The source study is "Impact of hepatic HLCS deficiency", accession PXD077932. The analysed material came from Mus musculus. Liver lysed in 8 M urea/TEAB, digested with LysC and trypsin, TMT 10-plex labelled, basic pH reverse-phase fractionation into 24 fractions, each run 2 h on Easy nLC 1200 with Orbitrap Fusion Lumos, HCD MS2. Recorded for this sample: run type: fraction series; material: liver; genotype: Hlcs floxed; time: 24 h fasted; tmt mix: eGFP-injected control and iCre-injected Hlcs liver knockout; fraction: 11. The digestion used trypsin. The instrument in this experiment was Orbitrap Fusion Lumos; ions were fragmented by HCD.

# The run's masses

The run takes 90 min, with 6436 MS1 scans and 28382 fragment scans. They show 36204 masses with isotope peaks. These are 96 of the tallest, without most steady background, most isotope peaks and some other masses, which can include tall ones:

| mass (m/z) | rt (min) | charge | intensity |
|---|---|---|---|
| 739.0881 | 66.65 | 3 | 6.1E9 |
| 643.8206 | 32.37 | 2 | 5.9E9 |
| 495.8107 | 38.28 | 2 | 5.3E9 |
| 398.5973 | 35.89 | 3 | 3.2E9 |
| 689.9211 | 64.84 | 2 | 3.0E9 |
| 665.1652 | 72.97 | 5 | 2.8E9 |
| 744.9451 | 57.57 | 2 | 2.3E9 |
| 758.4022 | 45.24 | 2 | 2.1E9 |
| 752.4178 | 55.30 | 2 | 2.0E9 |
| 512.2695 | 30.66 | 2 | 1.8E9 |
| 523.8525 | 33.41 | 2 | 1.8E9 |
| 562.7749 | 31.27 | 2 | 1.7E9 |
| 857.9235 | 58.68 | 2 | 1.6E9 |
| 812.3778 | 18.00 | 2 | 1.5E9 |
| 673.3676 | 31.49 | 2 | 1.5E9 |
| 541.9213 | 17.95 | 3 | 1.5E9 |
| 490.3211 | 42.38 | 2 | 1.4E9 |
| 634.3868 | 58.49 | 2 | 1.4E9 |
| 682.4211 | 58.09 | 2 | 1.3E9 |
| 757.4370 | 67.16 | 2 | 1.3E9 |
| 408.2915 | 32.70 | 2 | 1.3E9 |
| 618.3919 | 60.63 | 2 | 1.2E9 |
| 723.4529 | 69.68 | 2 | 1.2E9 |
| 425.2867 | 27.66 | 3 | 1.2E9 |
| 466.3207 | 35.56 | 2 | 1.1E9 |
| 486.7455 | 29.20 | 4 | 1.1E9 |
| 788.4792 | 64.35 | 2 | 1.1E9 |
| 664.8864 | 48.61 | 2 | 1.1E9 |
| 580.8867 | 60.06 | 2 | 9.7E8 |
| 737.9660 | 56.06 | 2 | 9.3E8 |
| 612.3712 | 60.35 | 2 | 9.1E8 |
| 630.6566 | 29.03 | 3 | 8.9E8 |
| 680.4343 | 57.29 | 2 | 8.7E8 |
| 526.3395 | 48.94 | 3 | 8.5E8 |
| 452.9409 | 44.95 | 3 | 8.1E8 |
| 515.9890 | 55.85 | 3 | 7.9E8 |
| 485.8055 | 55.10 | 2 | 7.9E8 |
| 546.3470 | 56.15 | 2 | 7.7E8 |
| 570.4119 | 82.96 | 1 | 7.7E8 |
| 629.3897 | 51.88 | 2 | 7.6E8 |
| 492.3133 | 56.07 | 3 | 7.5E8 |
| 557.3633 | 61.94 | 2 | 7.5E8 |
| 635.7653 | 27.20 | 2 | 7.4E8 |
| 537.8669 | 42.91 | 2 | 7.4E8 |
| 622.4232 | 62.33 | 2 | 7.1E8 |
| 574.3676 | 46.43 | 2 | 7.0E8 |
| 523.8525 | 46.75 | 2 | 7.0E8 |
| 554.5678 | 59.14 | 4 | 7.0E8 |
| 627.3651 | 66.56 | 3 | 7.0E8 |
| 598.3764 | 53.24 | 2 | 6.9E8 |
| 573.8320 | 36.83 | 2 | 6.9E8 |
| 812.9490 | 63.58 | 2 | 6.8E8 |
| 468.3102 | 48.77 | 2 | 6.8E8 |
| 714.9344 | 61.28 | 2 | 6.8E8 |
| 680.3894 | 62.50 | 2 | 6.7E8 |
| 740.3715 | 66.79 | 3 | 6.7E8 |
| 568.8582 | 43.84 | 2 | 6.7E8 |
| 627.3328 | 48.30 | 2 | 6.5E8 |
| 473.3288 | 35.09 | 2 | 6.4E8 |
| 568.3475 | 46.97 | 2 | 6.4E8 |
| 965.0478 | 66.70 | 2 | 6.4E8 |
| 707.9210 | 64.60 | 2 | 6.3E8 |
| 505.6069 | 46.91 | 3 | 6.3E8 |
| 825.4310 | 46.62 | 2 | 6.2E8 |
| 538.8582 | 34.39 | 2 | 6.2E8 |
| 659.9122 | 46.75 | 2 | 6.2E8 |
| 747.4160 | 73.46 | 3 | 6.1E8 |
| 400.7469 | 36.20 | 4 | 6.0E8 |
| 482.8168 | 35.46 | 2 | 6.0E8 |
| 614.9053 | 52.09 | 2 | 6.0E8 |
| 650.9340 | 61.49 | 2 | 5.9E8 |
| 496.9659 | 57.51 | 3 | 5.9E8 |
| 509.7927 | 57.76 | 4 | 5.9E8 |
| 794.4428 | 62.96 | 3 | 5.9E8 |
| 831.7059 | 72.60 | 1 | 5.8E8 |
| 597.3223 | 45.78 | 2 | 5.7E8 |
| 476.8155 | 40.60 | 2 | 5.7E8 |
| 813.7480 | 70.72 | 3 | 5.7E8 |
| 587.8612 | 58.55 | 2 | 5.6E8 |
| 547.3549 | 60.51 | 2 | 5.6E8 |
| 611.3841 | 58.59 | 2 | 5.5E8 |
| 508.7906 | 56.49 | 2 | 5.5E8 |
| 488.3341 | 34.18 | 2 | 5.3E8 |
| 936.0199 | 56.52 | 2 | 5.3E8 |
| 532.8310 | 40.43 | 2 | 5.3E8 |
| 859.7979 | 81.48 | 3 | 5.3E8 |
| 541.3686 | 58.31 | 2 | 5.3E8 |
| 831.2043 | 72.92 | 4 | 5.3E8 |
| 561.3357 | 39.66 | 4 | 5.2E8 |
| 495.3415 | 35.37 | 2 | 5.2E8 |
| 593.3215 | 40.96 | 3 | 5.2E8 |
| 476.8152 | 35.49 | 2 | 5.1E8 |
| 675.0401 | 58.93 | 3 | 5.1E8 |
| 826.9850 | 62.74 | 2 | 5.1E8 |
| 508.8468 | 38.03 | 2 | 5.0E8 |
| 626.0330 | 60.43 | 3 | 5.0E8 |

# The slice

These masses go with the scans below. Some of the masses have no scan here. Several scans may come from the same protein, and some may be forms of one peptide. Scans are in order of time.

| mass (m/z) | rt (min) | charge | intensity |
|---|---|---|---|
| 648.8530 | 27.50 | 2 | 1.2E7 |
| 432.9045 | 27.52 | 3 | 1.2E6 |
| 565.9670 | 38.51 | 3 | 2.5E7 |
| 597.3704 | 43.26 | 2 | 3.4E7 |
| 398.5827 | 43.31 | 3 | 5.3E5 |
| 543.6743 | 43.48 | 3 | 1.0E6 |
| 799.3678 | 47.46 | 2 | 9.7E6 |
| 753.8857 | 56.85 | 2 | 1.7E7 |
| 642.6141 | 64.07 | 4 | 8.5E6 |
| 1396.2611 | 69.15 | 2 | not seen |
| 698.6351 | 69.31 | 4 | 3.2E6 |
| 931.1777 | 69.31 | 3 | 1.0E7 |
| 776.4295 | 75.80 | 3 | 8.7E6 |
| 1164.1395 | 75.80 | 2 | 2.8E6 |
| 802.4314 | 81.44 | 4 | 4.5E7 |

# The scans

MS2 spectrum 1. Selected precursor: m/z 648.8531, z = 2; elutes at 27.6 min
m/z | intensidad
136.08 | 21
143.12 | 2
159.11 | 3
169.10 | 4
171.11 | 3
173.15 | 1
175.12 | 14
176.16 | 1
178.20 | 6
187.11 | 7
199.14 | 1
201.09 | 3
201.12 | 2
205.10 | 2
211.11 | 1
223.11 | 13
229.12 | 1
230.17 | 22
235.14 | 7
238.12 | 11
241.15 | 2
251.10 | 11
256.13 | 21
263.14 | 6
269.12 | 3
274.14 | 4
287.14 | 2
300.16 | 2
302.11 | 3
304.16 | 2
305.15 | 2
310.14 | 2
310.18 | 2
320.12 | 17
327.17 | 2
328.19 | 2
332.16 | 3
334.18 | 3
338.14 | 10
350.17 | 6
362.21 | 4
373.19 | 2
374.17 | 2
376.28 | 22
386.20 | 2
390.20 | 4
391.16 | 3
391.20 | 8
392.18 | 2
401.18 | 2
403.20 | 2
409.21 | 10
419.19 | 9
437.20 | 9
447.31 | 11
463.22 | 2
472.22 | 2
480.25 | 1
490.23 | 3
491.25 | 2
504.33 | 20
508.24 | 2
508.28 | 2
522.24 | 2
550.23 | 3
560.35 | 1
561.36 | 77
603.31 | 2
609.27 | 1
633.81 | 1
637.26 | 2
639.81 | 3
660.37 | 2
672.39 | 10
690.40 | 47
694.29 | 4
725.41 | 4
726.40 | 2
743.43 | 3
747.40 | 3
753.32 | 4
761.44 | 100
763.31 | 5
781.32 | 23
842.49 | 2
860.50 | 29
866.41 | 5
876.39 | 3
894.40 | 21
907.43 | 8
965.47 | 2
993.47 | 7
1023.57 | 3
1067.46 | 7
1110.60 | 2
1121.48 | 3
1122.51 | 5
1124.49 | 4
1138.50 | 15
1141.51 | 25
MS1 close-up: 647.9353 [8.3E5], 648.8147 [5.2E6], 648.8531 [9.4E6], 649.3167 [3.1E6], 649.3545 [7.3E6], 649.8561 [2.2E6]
Peptide call: VSSYVAEGGAK(+229.16) 0.99
Peak annotations:
ion	m/z
immonium Y	136.08
internal VA-CO	143.12
a2	159.11
b2-H2O	169.10
internal VA	171.11
b2	187.11
internal AE	201.09
internal SY-CO	223.11
intact tag	230.17
internal YV-CO	235.14
internal SY	251.10
b3-H2O	256.13
internal YV	263.14
b3	274.14
internal VAE	300.16
internal SSY-H2O	320.12
internal SYV-H2O	332.16
internal YVA	334.18
internal SSY	338.14
internal SYV	350.17
y1	376.28
a4	409.21
b4-H2O	419.19
b4	437.20
y2	447.31
internal YVAE	463.22
y3	504.33
y4	561.36
y5-H2O	672.39
y5	690.40
y6-H2O	743.43
y6	761.44
y7-H2O	842.49
y7	860.50
y8	1023.57
y9	1110.60

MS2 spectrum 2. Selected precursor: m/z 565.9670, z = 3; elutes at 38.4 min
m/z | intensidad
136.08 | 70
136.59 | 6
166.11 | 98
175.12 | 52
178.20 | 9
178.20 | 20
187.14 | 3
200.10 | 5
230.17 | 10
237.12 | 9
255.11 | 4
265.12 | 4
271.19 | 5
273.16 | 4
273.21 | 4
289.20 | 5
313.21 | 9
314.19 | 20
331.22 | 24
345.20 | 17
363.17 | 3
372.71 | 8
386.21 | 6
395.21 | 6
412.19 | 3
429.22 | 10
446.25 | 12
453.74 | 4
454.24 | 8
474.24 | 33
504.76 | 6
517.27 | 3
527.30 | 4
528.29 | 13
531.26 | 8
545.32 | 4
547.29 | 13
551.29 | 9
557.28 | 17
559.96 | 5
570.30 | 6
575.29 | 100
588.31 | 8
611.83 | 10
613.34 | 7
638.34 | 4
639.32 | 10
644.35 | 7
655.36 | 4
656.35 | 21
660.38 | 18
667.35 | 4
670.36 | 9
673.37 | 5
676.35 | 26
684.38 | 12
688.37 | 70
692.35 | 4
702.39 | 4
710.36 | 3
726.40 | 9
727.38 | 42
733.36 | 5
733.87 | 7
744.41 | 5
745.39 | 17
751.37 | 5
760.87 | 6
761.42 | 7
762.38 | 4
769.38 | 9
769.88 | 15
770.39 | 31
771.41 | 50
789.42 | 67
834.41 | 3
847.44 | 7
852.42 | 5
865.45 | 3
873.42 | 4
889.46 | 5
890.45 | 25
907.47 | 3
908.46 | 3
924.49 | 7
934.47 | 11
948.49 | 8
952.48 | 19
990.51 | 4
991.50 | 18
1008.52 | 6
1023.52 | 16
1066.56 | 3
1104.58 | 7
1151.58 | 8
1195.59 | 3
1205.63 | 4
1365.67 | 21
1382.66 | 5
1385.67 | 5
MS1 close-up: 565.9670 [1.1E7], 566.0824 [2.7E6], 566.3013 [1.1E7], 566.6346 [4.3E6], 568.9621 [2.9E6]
Peptide call: (+229.16)-DETLTYAQVDRR 0.99
Peak annotations:
ion	m/z
immonium Y	136.08
y2²⁺	166.11
y1	175.12
internal AQ	200.10
intact tag	230.17
internal TY-CO	237.12
internal TY	265.12
y4²⁺	273.16
y2-H2O	313.21
y2-NH3	314.19
y2	331.22
b1	345.20
internal YAQ	363.17
y6²⁺	372.71
y3-NH3	429.22
y3	446.25
y7²⁺	454.24
b2	474.24
y8²⁺	504.76
y4-H2O	527.30
y4-NH3	528.29
y4	545.32
a3	547.29
b3-H2O	557.28
p-H2O³⁺	559.96
b3	575.29
y10²⁺	611.83
y5-H2O	655.36
y5-NH3	656.35
a4	660.38
y11-H2O²⁺	667.35
b4-H2O	670.36
y5	673.37
y11²⁺	676.35
b4	688.37
y6-H2O	726.40
y6-NH3	727.38
y6	744.41
a5	761.42
b5-H2O	771.41
b5	789.42
y7-H2O	889.46
y7-NH3	890.45
y7	907.47
a6	924.49
b6-H2O	934.47
b6	952.48
y8-H2O	990.51
y8-NH3	991.50
y8	1008.52
b7	1023.52
y9-NH3	1104.58
b8	1151.58
y10-NH3	1205.63
b10	1365.67

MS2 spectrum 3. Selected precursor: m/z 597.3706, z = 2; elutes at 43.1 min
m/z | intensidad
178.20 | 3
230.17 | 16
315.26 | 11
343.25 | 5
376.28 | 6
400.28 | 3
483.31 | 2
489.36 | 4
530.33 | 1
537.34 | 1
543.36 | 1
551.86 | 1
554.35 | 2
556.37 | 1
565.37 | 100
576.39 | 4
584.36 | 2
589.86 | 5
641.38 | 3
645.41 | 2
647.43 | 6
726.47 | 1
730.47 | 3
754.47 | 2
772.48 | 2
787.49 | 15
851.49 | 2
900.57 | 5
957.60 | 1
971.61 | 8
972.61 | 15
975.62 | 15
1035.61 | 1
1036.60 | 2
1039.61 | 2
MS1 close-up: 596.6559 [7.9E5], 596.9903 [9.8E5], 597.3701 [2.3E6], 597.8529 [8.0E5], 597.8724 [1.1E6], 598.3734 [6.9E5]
Peptide call: (+229.16)-IGM(+15.99)ASLK(+229.16) 0.98
Peak annotations:
ion	m/z
intact tag	230.17
a1	315.26
b1	343.25
y1	376.28
b2	400.28
b3-CH4SO	483.31
y2	489.36
b4-CH4SO	554.35
p-CH4SO²⁺	565.37
y3	576.39
b5-CH4SO	641.38
y4	647.43
y5-CH4SO	730.47
b6-CH4SO	754.47
y6-CH4SO	787.49
y6	851.49

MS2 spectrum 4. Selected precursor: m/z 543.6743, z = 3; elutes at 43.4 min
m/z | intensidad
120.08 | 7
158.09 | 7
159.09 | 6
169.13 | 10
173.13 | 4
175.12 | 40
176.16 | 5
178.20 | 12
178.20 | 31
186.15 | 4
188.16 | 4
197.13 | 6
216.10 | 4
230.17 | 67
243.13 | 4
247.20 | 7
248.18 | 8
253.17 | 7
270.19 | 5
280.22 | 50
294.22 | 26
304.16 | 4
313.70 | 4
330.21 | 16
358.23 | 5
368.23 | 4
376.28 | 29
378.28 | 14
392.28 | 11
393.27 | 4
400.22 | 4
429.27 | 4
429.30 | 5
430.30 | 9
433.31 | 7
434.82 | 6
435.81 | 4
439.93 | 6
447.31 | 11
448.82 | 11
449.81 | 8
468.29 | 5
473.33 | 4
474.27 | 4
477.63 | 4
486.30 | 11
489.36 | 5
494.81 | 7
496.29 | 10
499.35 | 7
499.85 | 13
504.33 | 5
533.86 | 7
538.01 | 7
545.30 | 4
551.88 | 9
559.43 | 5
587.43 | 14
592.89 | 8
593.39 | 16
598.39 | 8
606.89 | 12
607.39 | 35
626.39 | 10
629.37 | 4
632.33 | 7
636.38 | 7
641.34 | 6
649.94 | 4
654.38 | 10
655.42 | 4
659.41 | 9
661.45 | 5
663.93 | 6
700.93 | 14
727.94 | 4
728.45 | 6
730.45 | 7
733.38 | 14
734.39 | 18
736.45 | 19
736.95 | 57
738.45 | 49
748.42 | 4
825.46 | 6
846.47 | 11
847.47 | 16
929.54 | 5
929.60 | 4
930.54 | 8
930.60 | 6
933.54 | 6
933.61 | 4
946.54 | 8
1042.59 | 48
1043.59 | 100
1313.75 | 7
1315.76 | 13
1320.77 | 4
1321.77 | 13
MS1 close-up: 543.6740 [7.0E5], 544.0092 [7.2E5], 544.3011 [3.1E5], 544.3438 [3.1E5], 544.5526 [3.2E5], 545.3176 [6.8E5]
Peptide call: (+229.16)-K(+229.16)PVLTSQLER 0.99
Peak annotations:
ion	m/z
y1-NH3	158.09
y1	175.12
intact tag	230.17
b1²⁺	294.22
y2	304.16
b3²⁺	392.28
y3-NH3	400.22
b4²⁺	448.82
b5²⁺	499.35
b6-H2O²⁺	533.86
y4	545.30
a1	559.43
b1	587.43
b7²⁺	606.89
y5	632.33
y6	733.38
y7	846.47
y9	1042.59

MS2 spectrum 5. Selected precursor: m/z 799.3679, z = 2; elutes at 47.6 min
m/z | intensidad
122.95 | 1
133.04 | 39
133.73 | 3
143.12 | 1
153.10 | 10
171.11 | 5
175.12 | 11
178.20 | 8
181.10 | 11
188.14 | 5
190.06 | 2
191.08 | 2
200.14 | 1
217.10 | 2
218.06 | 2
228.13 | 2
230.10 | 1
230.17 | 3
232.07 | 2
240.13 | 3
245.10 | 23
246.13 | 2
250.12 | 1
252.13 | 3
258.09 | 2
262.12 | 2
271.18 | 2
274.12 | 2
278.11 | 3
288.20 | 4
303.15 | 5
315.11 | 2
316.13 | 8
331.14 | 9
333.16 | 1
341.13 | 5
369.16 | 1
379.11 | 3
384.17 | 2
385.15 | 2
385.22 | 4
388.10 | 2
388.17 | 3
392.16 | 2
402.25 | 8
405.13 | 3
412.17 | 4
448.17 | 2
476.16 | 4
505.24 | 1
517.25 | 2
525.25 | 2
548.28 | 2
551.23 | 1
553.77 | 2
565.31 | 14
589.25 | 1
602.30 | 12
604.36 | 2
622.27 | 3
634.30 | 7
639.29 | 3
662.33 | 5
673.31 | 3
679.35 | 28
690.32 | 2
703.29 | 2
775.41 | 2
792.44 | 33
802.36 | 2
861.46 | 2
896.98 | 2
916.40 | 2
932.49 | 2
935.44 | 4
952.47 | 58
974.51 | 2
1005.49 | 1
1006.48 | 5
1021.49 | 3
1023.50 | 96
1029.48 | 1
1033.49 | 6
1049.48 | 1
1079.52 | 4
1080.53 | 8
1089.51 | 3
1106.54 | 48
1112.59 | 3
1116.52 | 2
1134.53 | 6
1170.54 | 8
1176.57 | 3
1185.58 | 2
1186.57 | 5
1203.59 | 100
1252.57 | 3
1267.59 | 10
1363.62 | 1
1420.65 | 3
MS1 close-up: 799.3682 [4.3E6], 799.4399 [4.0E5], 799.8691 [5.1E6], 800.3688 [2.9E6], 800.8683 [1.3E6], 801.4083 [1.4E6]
Peptide call: LGC(+57.02)PM(+15.99)AC(+57.02)LNYNIR 0.99
Peak annotations:
ion	m/z
immonium C(cam)	133.04
a2	143.12
b2-H2O	153.10
b2	171.11
y1	175.12
internal GC(+57.02)-CO	190.06
internal LN-CO	200.14
internal PM(+15.99)-CO	217.10
internal GC(+57.02)	218.06
internal LN	228.13
internal C(+57.02)P-CO	230.10
internal AC(+57.02)	232.07
internal PM(+15.99)	245.10
internal C(+57.02)L-CO	246.13
internal NY-CO	250.12
internal C(+57.02)P	258.09
y2-NH3	271.18
internal C(+57.02)L	274.12
internal NY	278.11
y2	288.20
a3	303.15
internal GC(+57.02)P	315.11
internal PM(+15.99)A	316.13
b3	331.14
internal M(+15.99)AC(+57.02)	379.11
y3-NH3	385.22
internal C(+57.02)LN	388.17
internal NYN	392.16
y3	402.25
internal C(+57.02)PM(+15.99)	405.13
internal C(+57.02)PM(+15.99)A	476.16
internal LNYN	505.24
y4-NH3	548.28
internal C(+57.02)LNY	551.23
y4	565.31
internal PM(+15.99)AC(+57.02)L	589.25
y10-CH4SO²⁺	602.30
y10²⁺	634.30
y5-NH3	662.33
y5	679.35
internal PM(+15.99)AC(+57.02)LN	703.29
y6-NH3	775.41
y6	792.44
y7-NH3	935.44
y7	952.47
y8-NH3	1006.48
y8	1023.50
y9-CH4SO	1106.54
y9	1170.54
y10-CH4SO	1203.59
y10	1267.59
y11-CH4SO	1363.62
y12-CH4SO	1420.65

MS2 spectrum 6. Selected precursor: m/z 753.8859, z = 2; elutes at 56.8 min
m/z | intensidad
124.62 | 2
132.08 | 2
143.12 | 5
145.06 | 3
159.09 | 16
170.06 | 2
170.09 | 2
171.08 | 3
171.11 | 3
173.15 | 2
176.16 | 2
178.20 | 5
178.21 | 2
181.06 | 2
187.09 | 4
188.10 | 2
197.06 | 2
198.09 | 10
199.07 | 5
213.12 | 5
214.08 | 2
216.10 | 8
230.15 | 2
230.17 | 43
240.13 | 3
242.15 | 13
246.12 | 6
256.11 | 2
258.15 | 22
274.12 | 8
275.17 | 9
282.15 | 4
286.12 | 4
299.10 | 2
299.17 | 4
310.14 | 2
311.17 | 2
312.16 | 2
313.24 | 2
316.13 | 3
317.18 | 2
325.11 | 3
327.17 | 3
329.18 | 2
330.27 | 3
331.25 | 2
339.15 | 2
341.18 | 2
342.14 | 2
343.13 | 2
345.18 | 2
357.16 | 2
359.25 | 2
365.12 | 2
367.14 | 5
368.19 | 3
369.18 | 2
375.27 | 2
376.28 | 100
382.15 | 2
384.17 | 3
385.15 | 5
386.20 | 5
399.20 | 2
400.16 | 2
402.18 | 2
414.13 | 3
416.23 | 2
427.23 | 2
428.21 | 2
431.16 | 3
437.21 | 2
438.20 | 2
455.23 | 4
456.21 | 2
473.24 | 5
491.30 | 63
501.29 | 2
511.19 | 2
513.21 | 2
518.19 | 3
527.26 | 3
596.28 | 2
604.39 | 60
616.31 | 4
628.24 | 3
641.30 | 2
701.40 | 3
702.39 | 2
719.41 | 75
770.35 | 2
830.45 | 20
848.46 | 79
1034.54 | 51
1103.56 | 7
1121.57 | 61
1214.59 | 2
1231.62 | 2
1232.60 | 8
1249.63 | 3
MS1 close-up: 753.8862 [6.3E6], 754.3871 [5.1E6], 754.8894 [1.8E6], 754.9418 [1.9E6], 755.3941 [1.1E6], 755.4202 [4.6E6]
Peptide call: SGLQSWEDIDK(+229.16) 0.99
Peak annotations:
ion	m/z
internal GL-CO	143.12
b2	145.06
immonium W	159.09
internal GL	171.11
internal QS-CO	188.10
internal QS-H2O	198.09
internal QS	216.10
a3	230.15
intact tag	230.17
b3-H2O	240.13
internal LQ	242.15
internal SW-CO	246.12
internal SW-H2O	256.11
b3	258.15
internal SW	274.12
internal GLQ	299.17
internal LQS-H2O	311.17
internal WE	316.13
internal LQS	329.18
y1-NH3	359.25
b4-H2O	368.19
b4-NH3	369.18
y1	376.28
internal QSW-H2O	384.17
b4	386.20
internal QSW	402.18
internal WED	431.16
b5-H2O	455.23
b5-NH3	456.21
b5	473.24
y2	491.30
internal SWED	518.19
y3	604.39
y8-H2O²⁺	616.31
b6-H2O	641.30
y4-H2O	701.40
y4-NH3	702.39
y4	719.41
b7-H2O	770.35
y5-H2O	830.45
y5	848.46
y6	1034.54
y7-H2O	1103.56
y7	1121.57
y8-H2O	1231.62
y8-NH3	1232.60
y8	1249.63

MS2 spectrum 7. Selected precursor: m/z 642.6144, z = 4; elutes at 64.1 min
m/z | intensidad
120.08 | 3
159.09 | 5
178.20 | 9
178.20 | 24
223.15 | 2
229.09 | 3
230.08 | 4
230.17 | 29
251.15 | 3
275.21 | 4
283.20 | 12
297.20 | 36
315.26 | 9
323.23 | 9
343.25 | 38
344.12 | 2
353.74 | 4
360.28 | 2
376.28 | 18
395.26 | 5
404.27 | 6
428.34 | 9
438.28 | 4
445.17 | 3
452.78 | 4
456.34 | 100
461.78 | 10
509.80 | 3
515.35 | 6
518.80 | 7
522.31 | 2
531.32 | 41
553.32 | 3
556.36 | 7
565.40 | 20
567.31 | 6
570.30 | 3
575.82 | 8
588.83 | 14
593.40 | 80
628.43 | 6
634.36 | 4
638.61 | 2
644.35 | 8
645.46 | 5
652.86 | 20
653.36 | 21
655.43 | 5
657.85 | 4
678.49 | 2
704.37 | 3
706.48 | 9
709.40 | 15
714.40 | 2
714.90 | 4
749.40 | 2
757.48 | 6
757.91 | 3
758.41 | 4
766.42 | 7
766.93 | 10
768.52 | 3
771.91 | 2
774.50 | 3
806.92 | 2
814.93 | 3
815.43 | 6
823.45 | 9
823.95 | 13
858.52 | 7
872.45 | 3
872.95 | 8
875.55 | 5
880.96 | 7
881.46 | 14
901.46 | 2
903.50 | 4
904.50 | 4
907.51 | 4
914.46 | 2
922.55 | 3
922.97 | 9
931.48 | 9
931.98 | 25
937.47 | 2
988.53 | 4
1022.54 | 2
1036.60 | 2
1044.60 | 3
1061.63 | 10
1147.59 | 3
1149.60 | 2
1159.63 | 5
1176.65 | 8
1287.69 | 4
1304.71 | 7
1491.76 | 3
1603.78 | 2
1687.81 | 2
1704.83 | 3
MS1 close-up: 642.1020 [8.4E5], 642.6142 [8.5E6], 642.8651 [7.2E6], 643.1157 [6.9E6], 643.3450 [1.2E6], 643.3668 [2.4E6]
Peptide call: (+229.16)-LLHITDNNLQDWTEIRK(+229.16) 0.99
Peak annotations:
ion	m/z
immonium W	159.09
internal LH-CO	223.15
internal NN	229.09
internal DN	230.08
intact tag	230.17
internal LH	251.15
b3²⁺	297.20
a1	315.26
y3²⁺	323.23
b1	343.25
internal DNN	344.12
b4²⁺	353.74
y1	376.28
b5-H2O²⁺	395.26
b5²⁺	404.27
a2	428.34
y5²⁺	438.28
internal TDNN	445.17
b6-H2O²⁺	452.78
b2	456.34
b6²⁺	461.78
y2-NH3	515.35
b7²⁺	518.80
y6-H2O²⁺	522.31
y6²⁺	531.32
a3	565.40
b8-NH3²⁺	567.31
b8²⁺	575.82
y7²⁺	588.83
b3	593.40
y3-NH3	628.43
y8-NH3²⁺	644.35
y3	645.46
y8²⁺	652.86
y8²⁺ 13C	653.36
a4	678.49
b4	706.48
y9²⁺	709.40
y4-NH3	757.48
y10-NH3²⁺	757.91
y10-NH3²⁺ 13C	758.41
y10²⁺	766.42
y10²⁺ 13C	766.93
y4	774.50
y11-NH3²⁺	814.93
y11²⁺	823.45
y11²⁺ 13C	823.95
y5-NH3	858.52
y12-NH3²⁺	872.45
y5	875.55
y12²⁺	880.96
y12²⁺ 13C	881.46
b6	922.55
y13-NH3²⁺	922.97
y13²⁺	931.48
b7	1036.60
y6-NH3	1044.60
y6	1061.63
y7-NH3	1159.63
y7	1176.65
y8-NH3	1287.69
y8	1304.71

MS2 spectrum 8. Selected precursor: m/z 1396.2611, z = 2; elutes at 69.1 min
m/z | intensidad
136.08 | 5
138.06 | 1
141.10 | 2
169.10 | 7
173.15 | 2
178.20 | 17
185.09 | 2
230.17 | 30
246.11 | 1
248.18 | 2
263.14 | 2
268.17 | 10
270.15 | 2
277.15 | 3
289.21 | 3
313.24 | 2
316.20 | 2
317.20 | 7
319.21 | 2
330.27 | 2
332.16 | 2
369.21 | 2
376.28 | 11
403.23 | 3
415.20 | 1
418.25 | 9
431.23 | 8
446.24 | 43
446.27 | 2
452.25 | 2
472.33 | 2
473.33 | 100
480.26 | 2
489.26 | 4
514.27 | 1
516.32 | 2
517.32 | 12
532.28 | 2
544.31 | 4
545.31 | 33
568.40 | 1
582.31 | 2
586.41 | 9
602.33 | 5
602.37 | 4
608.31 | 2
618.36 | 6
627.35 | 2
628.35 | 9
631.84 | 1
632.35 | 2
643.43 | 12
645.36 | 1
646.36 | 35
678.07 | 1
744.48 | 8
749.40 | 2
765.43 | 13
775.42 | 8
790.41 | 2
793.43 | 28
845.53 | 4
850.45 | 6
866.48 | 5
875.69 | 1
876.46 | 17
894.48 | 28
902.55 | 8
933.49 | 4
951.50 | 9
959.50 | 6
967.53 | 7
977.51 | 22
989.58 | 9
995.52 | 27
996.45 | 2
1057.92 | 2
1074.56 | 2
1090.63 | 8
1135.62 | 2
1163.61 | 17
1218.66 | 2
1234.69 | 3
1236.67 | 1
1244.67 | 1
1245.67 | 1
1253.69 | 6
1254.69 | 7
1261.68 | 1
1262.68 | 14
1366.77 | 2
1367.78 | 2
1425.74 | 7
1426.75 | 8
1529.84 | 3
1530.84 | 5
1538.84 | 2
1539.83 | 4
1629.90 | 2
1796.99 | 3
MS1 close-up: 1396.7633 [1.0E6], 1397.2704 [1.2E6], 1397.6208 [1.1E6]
Peptide call: (+229.16)-SEVTFTTPAVYIYTSGTTGLPK(+229.16) 0.99
Peak annotations:
ion	m/z
immonium Y	136.08
internal PA-CO	141.10
internal PA	169.10
intact tag	230.17
internal TSG	246.11
internal VY	263.14
internal PAV	268.17
internal TPA	270.15
internal YI	277.15
a1	289.21
b1	317.20
internal TPAV	369.21
y1	376.28
a2	418.25
internal PAVY	431.23
b2	446.24
y2	473.33
a3	517.32
internal PAVYI	544.31
b3	545.31
y3-H2O	568.40
y3	586.41
a4	618.36
b4-H2O	628.35
y4	643.43
b4	646.36
y5	744.48
a5	765.43
b5-H2O	775.42
b5	793.43
y6	845.53
a6	866.48
b6-H2O	876.46
b6	894.48
y7	902.55
a7	967.53
b7-H2O	977.51
y8	989.58
b7	995.52
b8-H2O	1074.56
y9	1090.63
a9	1135.62
b9	1163.61
a10	1234.69
y10-NH3	1236.67
b10-H2O	1244.67
b10-H2O 13C	1245.67
y10	1253.69
y10 13C	1254.69
b10	1262.68
y11	1366.77
y11 13C	1367.78
b11	1425.74
b11 13C	1426.75
y12	1529.84
y12 13C	1530.84
b12	1538.84
b12 13C	1539.83
y15	1796.99

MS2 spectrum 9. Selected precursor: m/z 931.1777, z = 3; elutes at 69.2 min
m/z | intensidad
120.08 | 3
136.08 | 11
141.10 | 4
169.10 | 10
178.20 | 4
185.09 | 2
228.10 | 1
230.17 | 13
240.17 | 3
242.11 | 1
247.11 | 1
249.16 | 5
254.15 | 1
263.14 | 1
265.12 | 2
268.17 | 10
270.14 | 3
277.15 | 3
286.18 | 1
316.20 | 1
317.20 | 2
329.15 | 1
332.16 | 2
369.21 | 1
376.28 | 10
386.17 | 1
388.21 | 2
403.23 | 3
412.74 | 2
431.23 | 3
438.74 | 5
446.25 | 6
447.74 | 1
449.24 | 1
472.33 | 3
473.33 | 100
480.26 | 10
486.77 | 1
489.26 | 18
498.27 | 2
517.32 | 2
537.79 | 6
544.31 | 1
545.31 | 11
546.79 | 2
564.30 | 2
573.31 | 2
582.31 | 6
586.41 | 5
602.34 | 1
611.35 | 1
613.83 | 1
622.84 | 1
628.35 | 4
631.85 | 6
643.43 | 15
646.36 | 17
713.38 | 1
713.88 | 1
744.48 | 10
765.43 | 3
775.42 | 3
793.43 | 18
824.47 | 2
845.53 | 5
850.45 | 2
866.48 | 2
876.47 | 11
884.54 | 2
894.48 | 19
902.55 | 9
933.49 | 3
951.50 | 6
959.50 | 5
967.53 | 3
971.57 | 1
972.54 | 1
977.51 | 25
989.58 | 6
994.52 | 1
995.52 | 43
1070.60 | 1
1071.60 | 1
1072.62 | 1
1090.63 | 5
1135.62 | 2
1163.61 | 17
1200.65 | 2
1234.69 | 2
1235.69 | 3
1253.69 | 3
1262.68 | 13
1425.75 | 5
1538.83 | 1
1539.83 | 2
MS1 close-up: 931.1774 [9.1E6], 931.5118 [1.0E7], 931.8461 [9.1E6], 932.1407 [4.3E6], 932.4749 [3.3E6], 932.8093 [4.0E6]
Same neutral mass as scan 8, in a different charge state and at about the same time. Recurring here: that scan's y3, y4, y5, y6, y7, y8, y9 and y10.
Peptide call: (+229.16)-SEVTFTTPAVYIYTSGTTGLPK(+229.16) 0.99
Peak annotations:
ion	m/z
immonium F	120.08
immonium Y	136.08
internal PA-CO	141.10
internal PA	169.10
intact tag	230.17
internal YT-H2O	247.11
internal YI-CO	249.16
internal VY	263.14
internal YT	265.12
internal PAV	268.17
internal TPA	270.14
internal YI	277.15
b1	317.20
internal TPAV	369.21
y1	376.28
internal PAVY	431.23
b2	446.25
internal VTFT	449.24
y2	473.33
a3	517.32
internal PAVYI	544.31
b3	545.31
y3	586.41
b4-H2O	628.35
y4	643.43
b4	646.36
y5	744.48
a5	765.43
b5-H2O	775.42
b5	793.43
y6	845.53
a6	866.48
b6-H2O	876.47
y7-H2O	884.54
b6	894.48
y7	902.55
a7	967.53
y8-H2O	971.57
b7-H2O	977.51
y8	989.58
b7	995.52
y9-H2O	1072.62
y9	1090.63
a9	1135.62
b9	1163.61
a10	1234.69
y10-H2O	1235.69
y10	1253.69
b10	1262.68
b11	1425.75
b12	1538.83
b12 13C	1539.83

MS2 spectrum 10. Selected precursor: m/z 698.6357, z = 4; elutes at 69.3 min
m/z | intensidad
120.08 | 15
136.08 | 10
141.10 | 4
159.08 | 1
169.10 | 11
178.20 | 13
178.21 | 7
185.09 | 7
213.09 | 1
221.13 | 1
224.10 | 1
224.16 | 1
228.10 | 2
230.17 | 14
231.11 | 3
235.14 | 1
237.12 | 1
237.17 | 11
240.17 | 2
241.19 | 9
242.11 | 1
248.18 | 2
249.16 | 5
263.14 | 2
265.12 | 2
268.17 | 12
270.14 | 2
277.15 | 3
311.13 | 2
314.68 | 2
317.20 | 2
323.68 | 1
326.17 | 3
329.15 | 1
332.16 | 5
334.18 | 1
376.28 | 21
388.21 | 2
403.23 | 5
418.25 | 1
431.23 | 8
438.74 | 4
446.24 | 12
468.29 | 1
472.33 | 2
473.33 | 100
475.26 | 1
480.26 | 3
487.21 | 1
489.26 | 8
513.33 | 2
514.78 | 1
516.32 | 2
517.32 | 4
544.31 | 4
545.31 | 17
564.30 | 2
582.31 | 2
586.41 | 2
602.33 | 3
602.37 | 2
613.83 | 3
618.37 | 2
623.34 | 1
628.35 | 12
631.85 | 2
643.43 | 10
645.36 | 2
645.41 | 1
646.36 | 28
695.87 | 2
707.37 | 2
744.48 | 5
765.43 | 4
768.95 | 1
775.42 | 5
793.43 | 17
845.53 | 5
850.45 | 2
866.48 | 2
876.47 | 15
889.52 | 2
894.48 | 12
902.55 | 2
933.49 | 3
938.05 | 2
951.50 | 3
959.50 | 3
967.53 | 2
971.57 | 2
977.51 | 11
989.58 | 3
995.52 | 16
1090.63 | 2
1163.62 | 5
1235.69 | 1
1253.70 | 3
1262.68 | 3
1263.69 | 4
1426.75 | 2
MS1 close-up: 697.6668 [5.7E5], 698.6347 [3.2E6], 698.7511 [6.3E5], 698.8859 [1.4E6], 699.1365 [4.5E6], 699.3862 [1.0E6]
Same neutral mass as scan 9, in a different charge state and at about the same time. The peaks in common include that scan's y3, y4, y5, y6, y7, y8, y9 and y10.
Peptide call: (+229.16)-SEVTFTTPAVYIYTSGTTGLPK(+229.16) 0.99
Peak annotations:
ion	m/z
immonium F	120.08
immonium Y	136.08
internal PA-CO	141.10
internal GT	159.08
internal PA	169.10
intact tag	230.17
internal VY-CO	235.14
internal YT-CO	237.12
y2²⁺	237.17
internal YI-CO	249.16
internal VY	263.14
internal YT	265.12
internal PAV	268.17
internal TPA	270.14
internal YI	277.15
b1	317.20
internal AVY	334.18
y1	376.28
a2	418.25
internal PAVY	431.23
b2	446.24
y2	473.33
a3	517.32
internal PAVYI	544.31
b3	545.31
y3	586.41
a4	618.37
b4-H2O	628.35
y4	643.43
b4	646.36
internal PAVYIY	707.37
y5	744.48
a5	765.43
b5-H2O	775.42
b5	793.43
y6	845.53
a6	866.48
b6-H2O	876.47
b6	894.48
y7	902.55
a7	967.53
y8-H2O	971.57
b7-H2O	977.51
y8	989.58
b7	995.52
y9	1090.63
b9	1163.62
y10-H2O	1235.69
y10	1253.70
b10	1262.68
b10 13C	1263.69

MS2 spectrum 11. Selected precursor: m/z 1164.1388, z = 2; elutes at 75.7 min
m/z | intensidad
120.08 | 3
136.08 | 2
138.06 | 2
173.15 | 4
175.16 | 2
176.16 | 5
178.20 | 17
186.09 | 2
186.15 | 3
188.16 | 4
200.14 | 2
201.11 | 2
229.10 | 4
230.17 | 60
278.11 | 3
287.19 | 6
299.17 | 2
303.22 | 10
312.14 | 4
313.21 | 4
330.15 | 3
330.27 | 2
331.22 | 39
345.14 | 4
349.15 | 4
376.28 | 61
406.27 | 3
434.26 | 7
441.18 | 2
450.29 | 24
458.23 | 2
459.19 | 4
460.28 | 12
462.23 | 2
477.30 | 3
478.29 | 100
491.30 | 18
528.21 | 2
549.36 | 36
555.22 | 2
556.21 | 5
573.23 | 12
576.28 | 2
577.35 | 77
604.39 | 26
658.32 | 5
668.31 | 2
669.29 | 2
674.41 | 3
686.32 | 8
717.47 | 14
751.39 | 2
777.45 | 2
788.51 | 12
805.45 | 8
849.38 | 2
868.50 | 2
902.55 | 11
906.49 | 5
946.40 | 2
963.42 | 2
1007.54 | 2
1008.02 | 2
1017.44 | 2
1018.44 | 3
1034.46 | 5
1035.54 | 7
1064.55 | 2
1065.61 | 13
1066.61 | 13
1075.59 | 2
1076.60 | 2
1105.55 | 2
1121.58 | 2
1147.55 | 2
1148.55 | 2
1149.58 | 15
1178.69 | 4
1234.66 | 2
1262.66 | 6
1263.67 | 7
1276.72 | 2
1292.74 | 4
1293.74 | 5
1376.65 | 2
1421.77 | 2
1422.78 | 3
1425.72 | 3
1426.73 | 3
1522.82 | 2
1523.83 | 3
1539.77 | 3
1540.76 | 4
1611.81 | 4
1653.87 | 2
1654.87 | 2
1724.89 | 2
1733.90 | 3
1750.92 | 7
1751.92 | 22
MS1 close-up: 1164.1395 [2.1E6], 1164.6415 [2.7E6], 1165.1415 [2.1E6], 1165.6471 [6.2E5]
Peptide call: (+229.16)-TFVPMTENIYNAIIDK(+229.16) 0.99
Peak annotations:
ion	m/z
immonium F	120.08
immonium Y	136.08
internal NA	186.09
internal PM-CO	201.11
internal PM	229.10
intact tag	230.17
internal YN	278.11
internal NAI	299.17
a1	303.22
internal PMT-H2O	312.14
internal PMT	330.15
b1	331.22
internal TEN	345.14
internal YNA	349.15
y1	376.28
a2	450.29
internal TENI	458.23
internal PMTE	459.19
b2-H2O	460.28
internal IYNA	462.23
b2	478.29
y2	491.30
a3	549.36
internal PMTEN	573.23
b3	577.35
y3	604.39
b4	674.41
internal PMTENI	686.32
y4	717.47
a5	777.45
y5	788.51
b5	805.45
y6	902.55
b6	906.49
a7	1007.54
b7	1035.54
y7	1065.61
y7 13C	1066.61
a8	1121.58
b8	1149.58
y8	1178.69
a9	1234.66
b9	1262.66
b9 13C	1263.67
y9	1292.74
y9 13C	1293.74
y10	1421.77
y10 13C	1422.78
b10	1425.72
b10 13C	1426.73
y11	1522.82
y11 13C	1523.83
b11	1539.77
b11 13C	1540.76
y12	1653.87
y12 13C	1654.87
y13-NH3	1733.90
y13	1750.92

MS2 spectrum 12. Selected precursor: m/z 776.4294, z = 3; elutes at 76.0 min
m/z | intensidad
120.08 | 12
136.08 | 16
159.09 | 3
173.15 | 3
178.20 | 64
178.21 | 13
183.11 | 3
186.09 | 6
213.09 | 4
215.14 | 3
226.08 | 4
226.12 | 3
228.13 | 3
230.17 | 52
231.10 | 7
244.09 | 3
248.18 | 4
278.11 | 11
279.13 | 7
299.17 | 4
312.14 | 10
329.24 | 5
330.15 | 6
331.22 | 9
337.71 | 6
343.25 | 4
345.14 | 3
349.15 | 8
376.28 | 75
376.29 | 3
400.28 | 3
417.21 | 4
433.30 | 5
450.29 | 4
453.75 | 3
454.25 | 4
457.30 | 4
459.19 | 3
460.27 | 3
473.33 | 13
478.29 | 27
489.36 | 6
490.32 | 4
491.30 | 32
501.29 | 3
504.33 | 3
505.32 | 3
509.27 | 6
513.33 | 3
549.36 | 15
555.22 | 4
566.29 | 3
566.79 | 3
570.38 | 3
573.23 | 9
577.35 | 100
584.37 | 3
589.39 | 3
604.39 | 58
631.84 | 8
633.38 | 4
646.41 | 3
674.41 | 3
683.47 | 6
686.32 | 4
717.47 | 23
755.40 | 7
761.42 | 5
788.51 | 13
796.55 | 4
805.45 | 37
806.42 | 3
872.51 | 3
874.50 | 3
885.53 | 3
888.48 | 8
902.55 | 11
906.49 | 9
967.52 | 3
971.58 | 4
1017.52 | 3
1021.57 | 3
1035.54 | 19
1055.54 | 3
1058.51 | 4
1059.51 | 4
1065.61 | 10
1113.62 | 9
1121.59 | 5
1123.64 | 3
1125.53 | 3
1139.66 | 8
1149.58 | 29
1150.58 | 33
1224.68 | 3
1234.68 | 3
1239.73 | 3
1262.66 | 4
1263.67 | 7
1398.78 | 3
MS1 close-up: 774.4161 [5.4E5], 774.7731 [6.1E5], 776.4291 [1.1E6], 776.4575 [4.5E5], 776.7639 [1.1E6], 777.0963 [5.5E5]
Same neutral mass as scan 11, at another charge and at about the same time. Recurring here: that scan's b9, y1, y2, y3, y4, y5, y6 and y7.
Peptide call: (+229.16)-TFVPMTENIYNAIIDK(+229.16) 0.99
Peak annotations:
ion	m/z
immonium F	120.08
immonium Y	136.08
internal NA	186.09
internal TE-H2O	213.09
internal EN-H2O	226.08
internal NI	228.13
intact tag	230.17
internal TE	231.10
internal EN	244.09
internal YN	278.11
internal NAI	299.17
internal PMT-H2O	312.14
internal PMT	330.15
b1	331.22
internal TEN	345.14
internal YNA	349.15
y1	376.28
a2	450.29
internal PMTE	459.19
b2-H2O	460.27
b2	478.29
y2	491.30
a3	549.36
internal PMTEN	573.23
b3	577.35
y3	604.39
a4	646.41
b4	674.41
internal PMTENI	686.32
y4	717.47
y5	788.51
b5	805.45
y6-NH3	885.53
b6-H2O	888.48
y6	902.55
b6	906.49
b7-H2O	1017.52
b7	1035.54
y7	1065.61
a8	1121.59
b8	1149.58
b8 13C	1150.58
b9	1262.66
b9 13C	1263.67

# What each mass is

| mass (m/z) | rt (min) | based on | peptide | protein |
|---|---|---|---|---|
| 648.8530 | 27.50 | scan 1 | VSSYVAEGGAK(+229.16) | Aldh16a1 |
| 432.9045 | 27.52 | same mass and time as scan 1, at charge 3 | VSSYVAEGGAK(+229.16) | Aldh16a1 |
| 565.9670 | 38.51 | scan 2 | (+229.16)-DETLTYAQVDRR | Slc27a2 |
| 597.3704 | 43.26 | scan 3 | (+229.16)-IGM(+15.99)ASLK(+229.16) | Slc27a2 |
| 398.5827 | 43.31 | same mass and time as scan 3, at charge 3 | (+229.16)-IGM(+15.99)ASLK(+229.16) | Slc27a2 |
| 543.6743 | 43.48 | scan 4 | (+229.16)-K(+229.16)PVLTSQLER | Aldh16a1 |
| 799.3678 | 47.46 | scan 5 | LGC(+57.02)PM(+15.99)AC(+57.02)LNYNIR | Slc27a2 |
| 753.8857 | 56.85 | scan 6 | SGLQSWEDIDK(+229.16) | Tbcel |
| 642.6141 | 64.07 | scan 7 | (+229.16)-LLHITDNNLQDWTEIRK(+229.16) | Tbcel |
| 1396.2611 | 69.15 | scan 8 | (+229.16)-SEVTFTTPAVYIYTSGTTGLPK(+229.16) | Slc27a2 |
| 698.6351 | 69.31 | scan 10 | (+229.16)-SEVTFTTPAVYIYTSGTTGLPK(+229.16) | Slc27a2 |
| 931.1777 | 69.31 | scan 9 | (+229.16)-SEVTFTTPAVYIYTSGTTGLPK(+229.16) | Slc27a2 |
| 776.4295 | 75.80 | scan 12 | (+229.16)-TFVPMTENIYNAIIDK(+229.16) | Slc27a2 |
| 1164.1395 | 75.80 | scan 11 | (+229.16)-TFVPMTENIYNAIIDK(+229.16) | Slc27a2 |
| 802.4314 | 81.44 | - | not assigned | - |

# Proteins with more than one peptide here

- Scans 1 and 4: 2 peptides of Aldehyde dehydrogenase family 16 member A1 (Aldh16a1, Q571I9). These scans cover residues 554-564 and 603-612 of its 802 residues.
- Scans 2, 3, 5, 8, 9, 10, 11 and 12: 5 peptides of Long-chain fatty acid transport protein 2 (Slc27a2, O35488). These scans cover residues 76-87, 127-139, 212-233, 524-530 and 601-616 of its 620 residues.
- Scans 6 and 7: 2 peptides of Tubulin-specific chaperone cofactor E-like protein (Tbcel, Q8C5W3). These scans cover residues 178-194 and 237-247 of its 424 residues.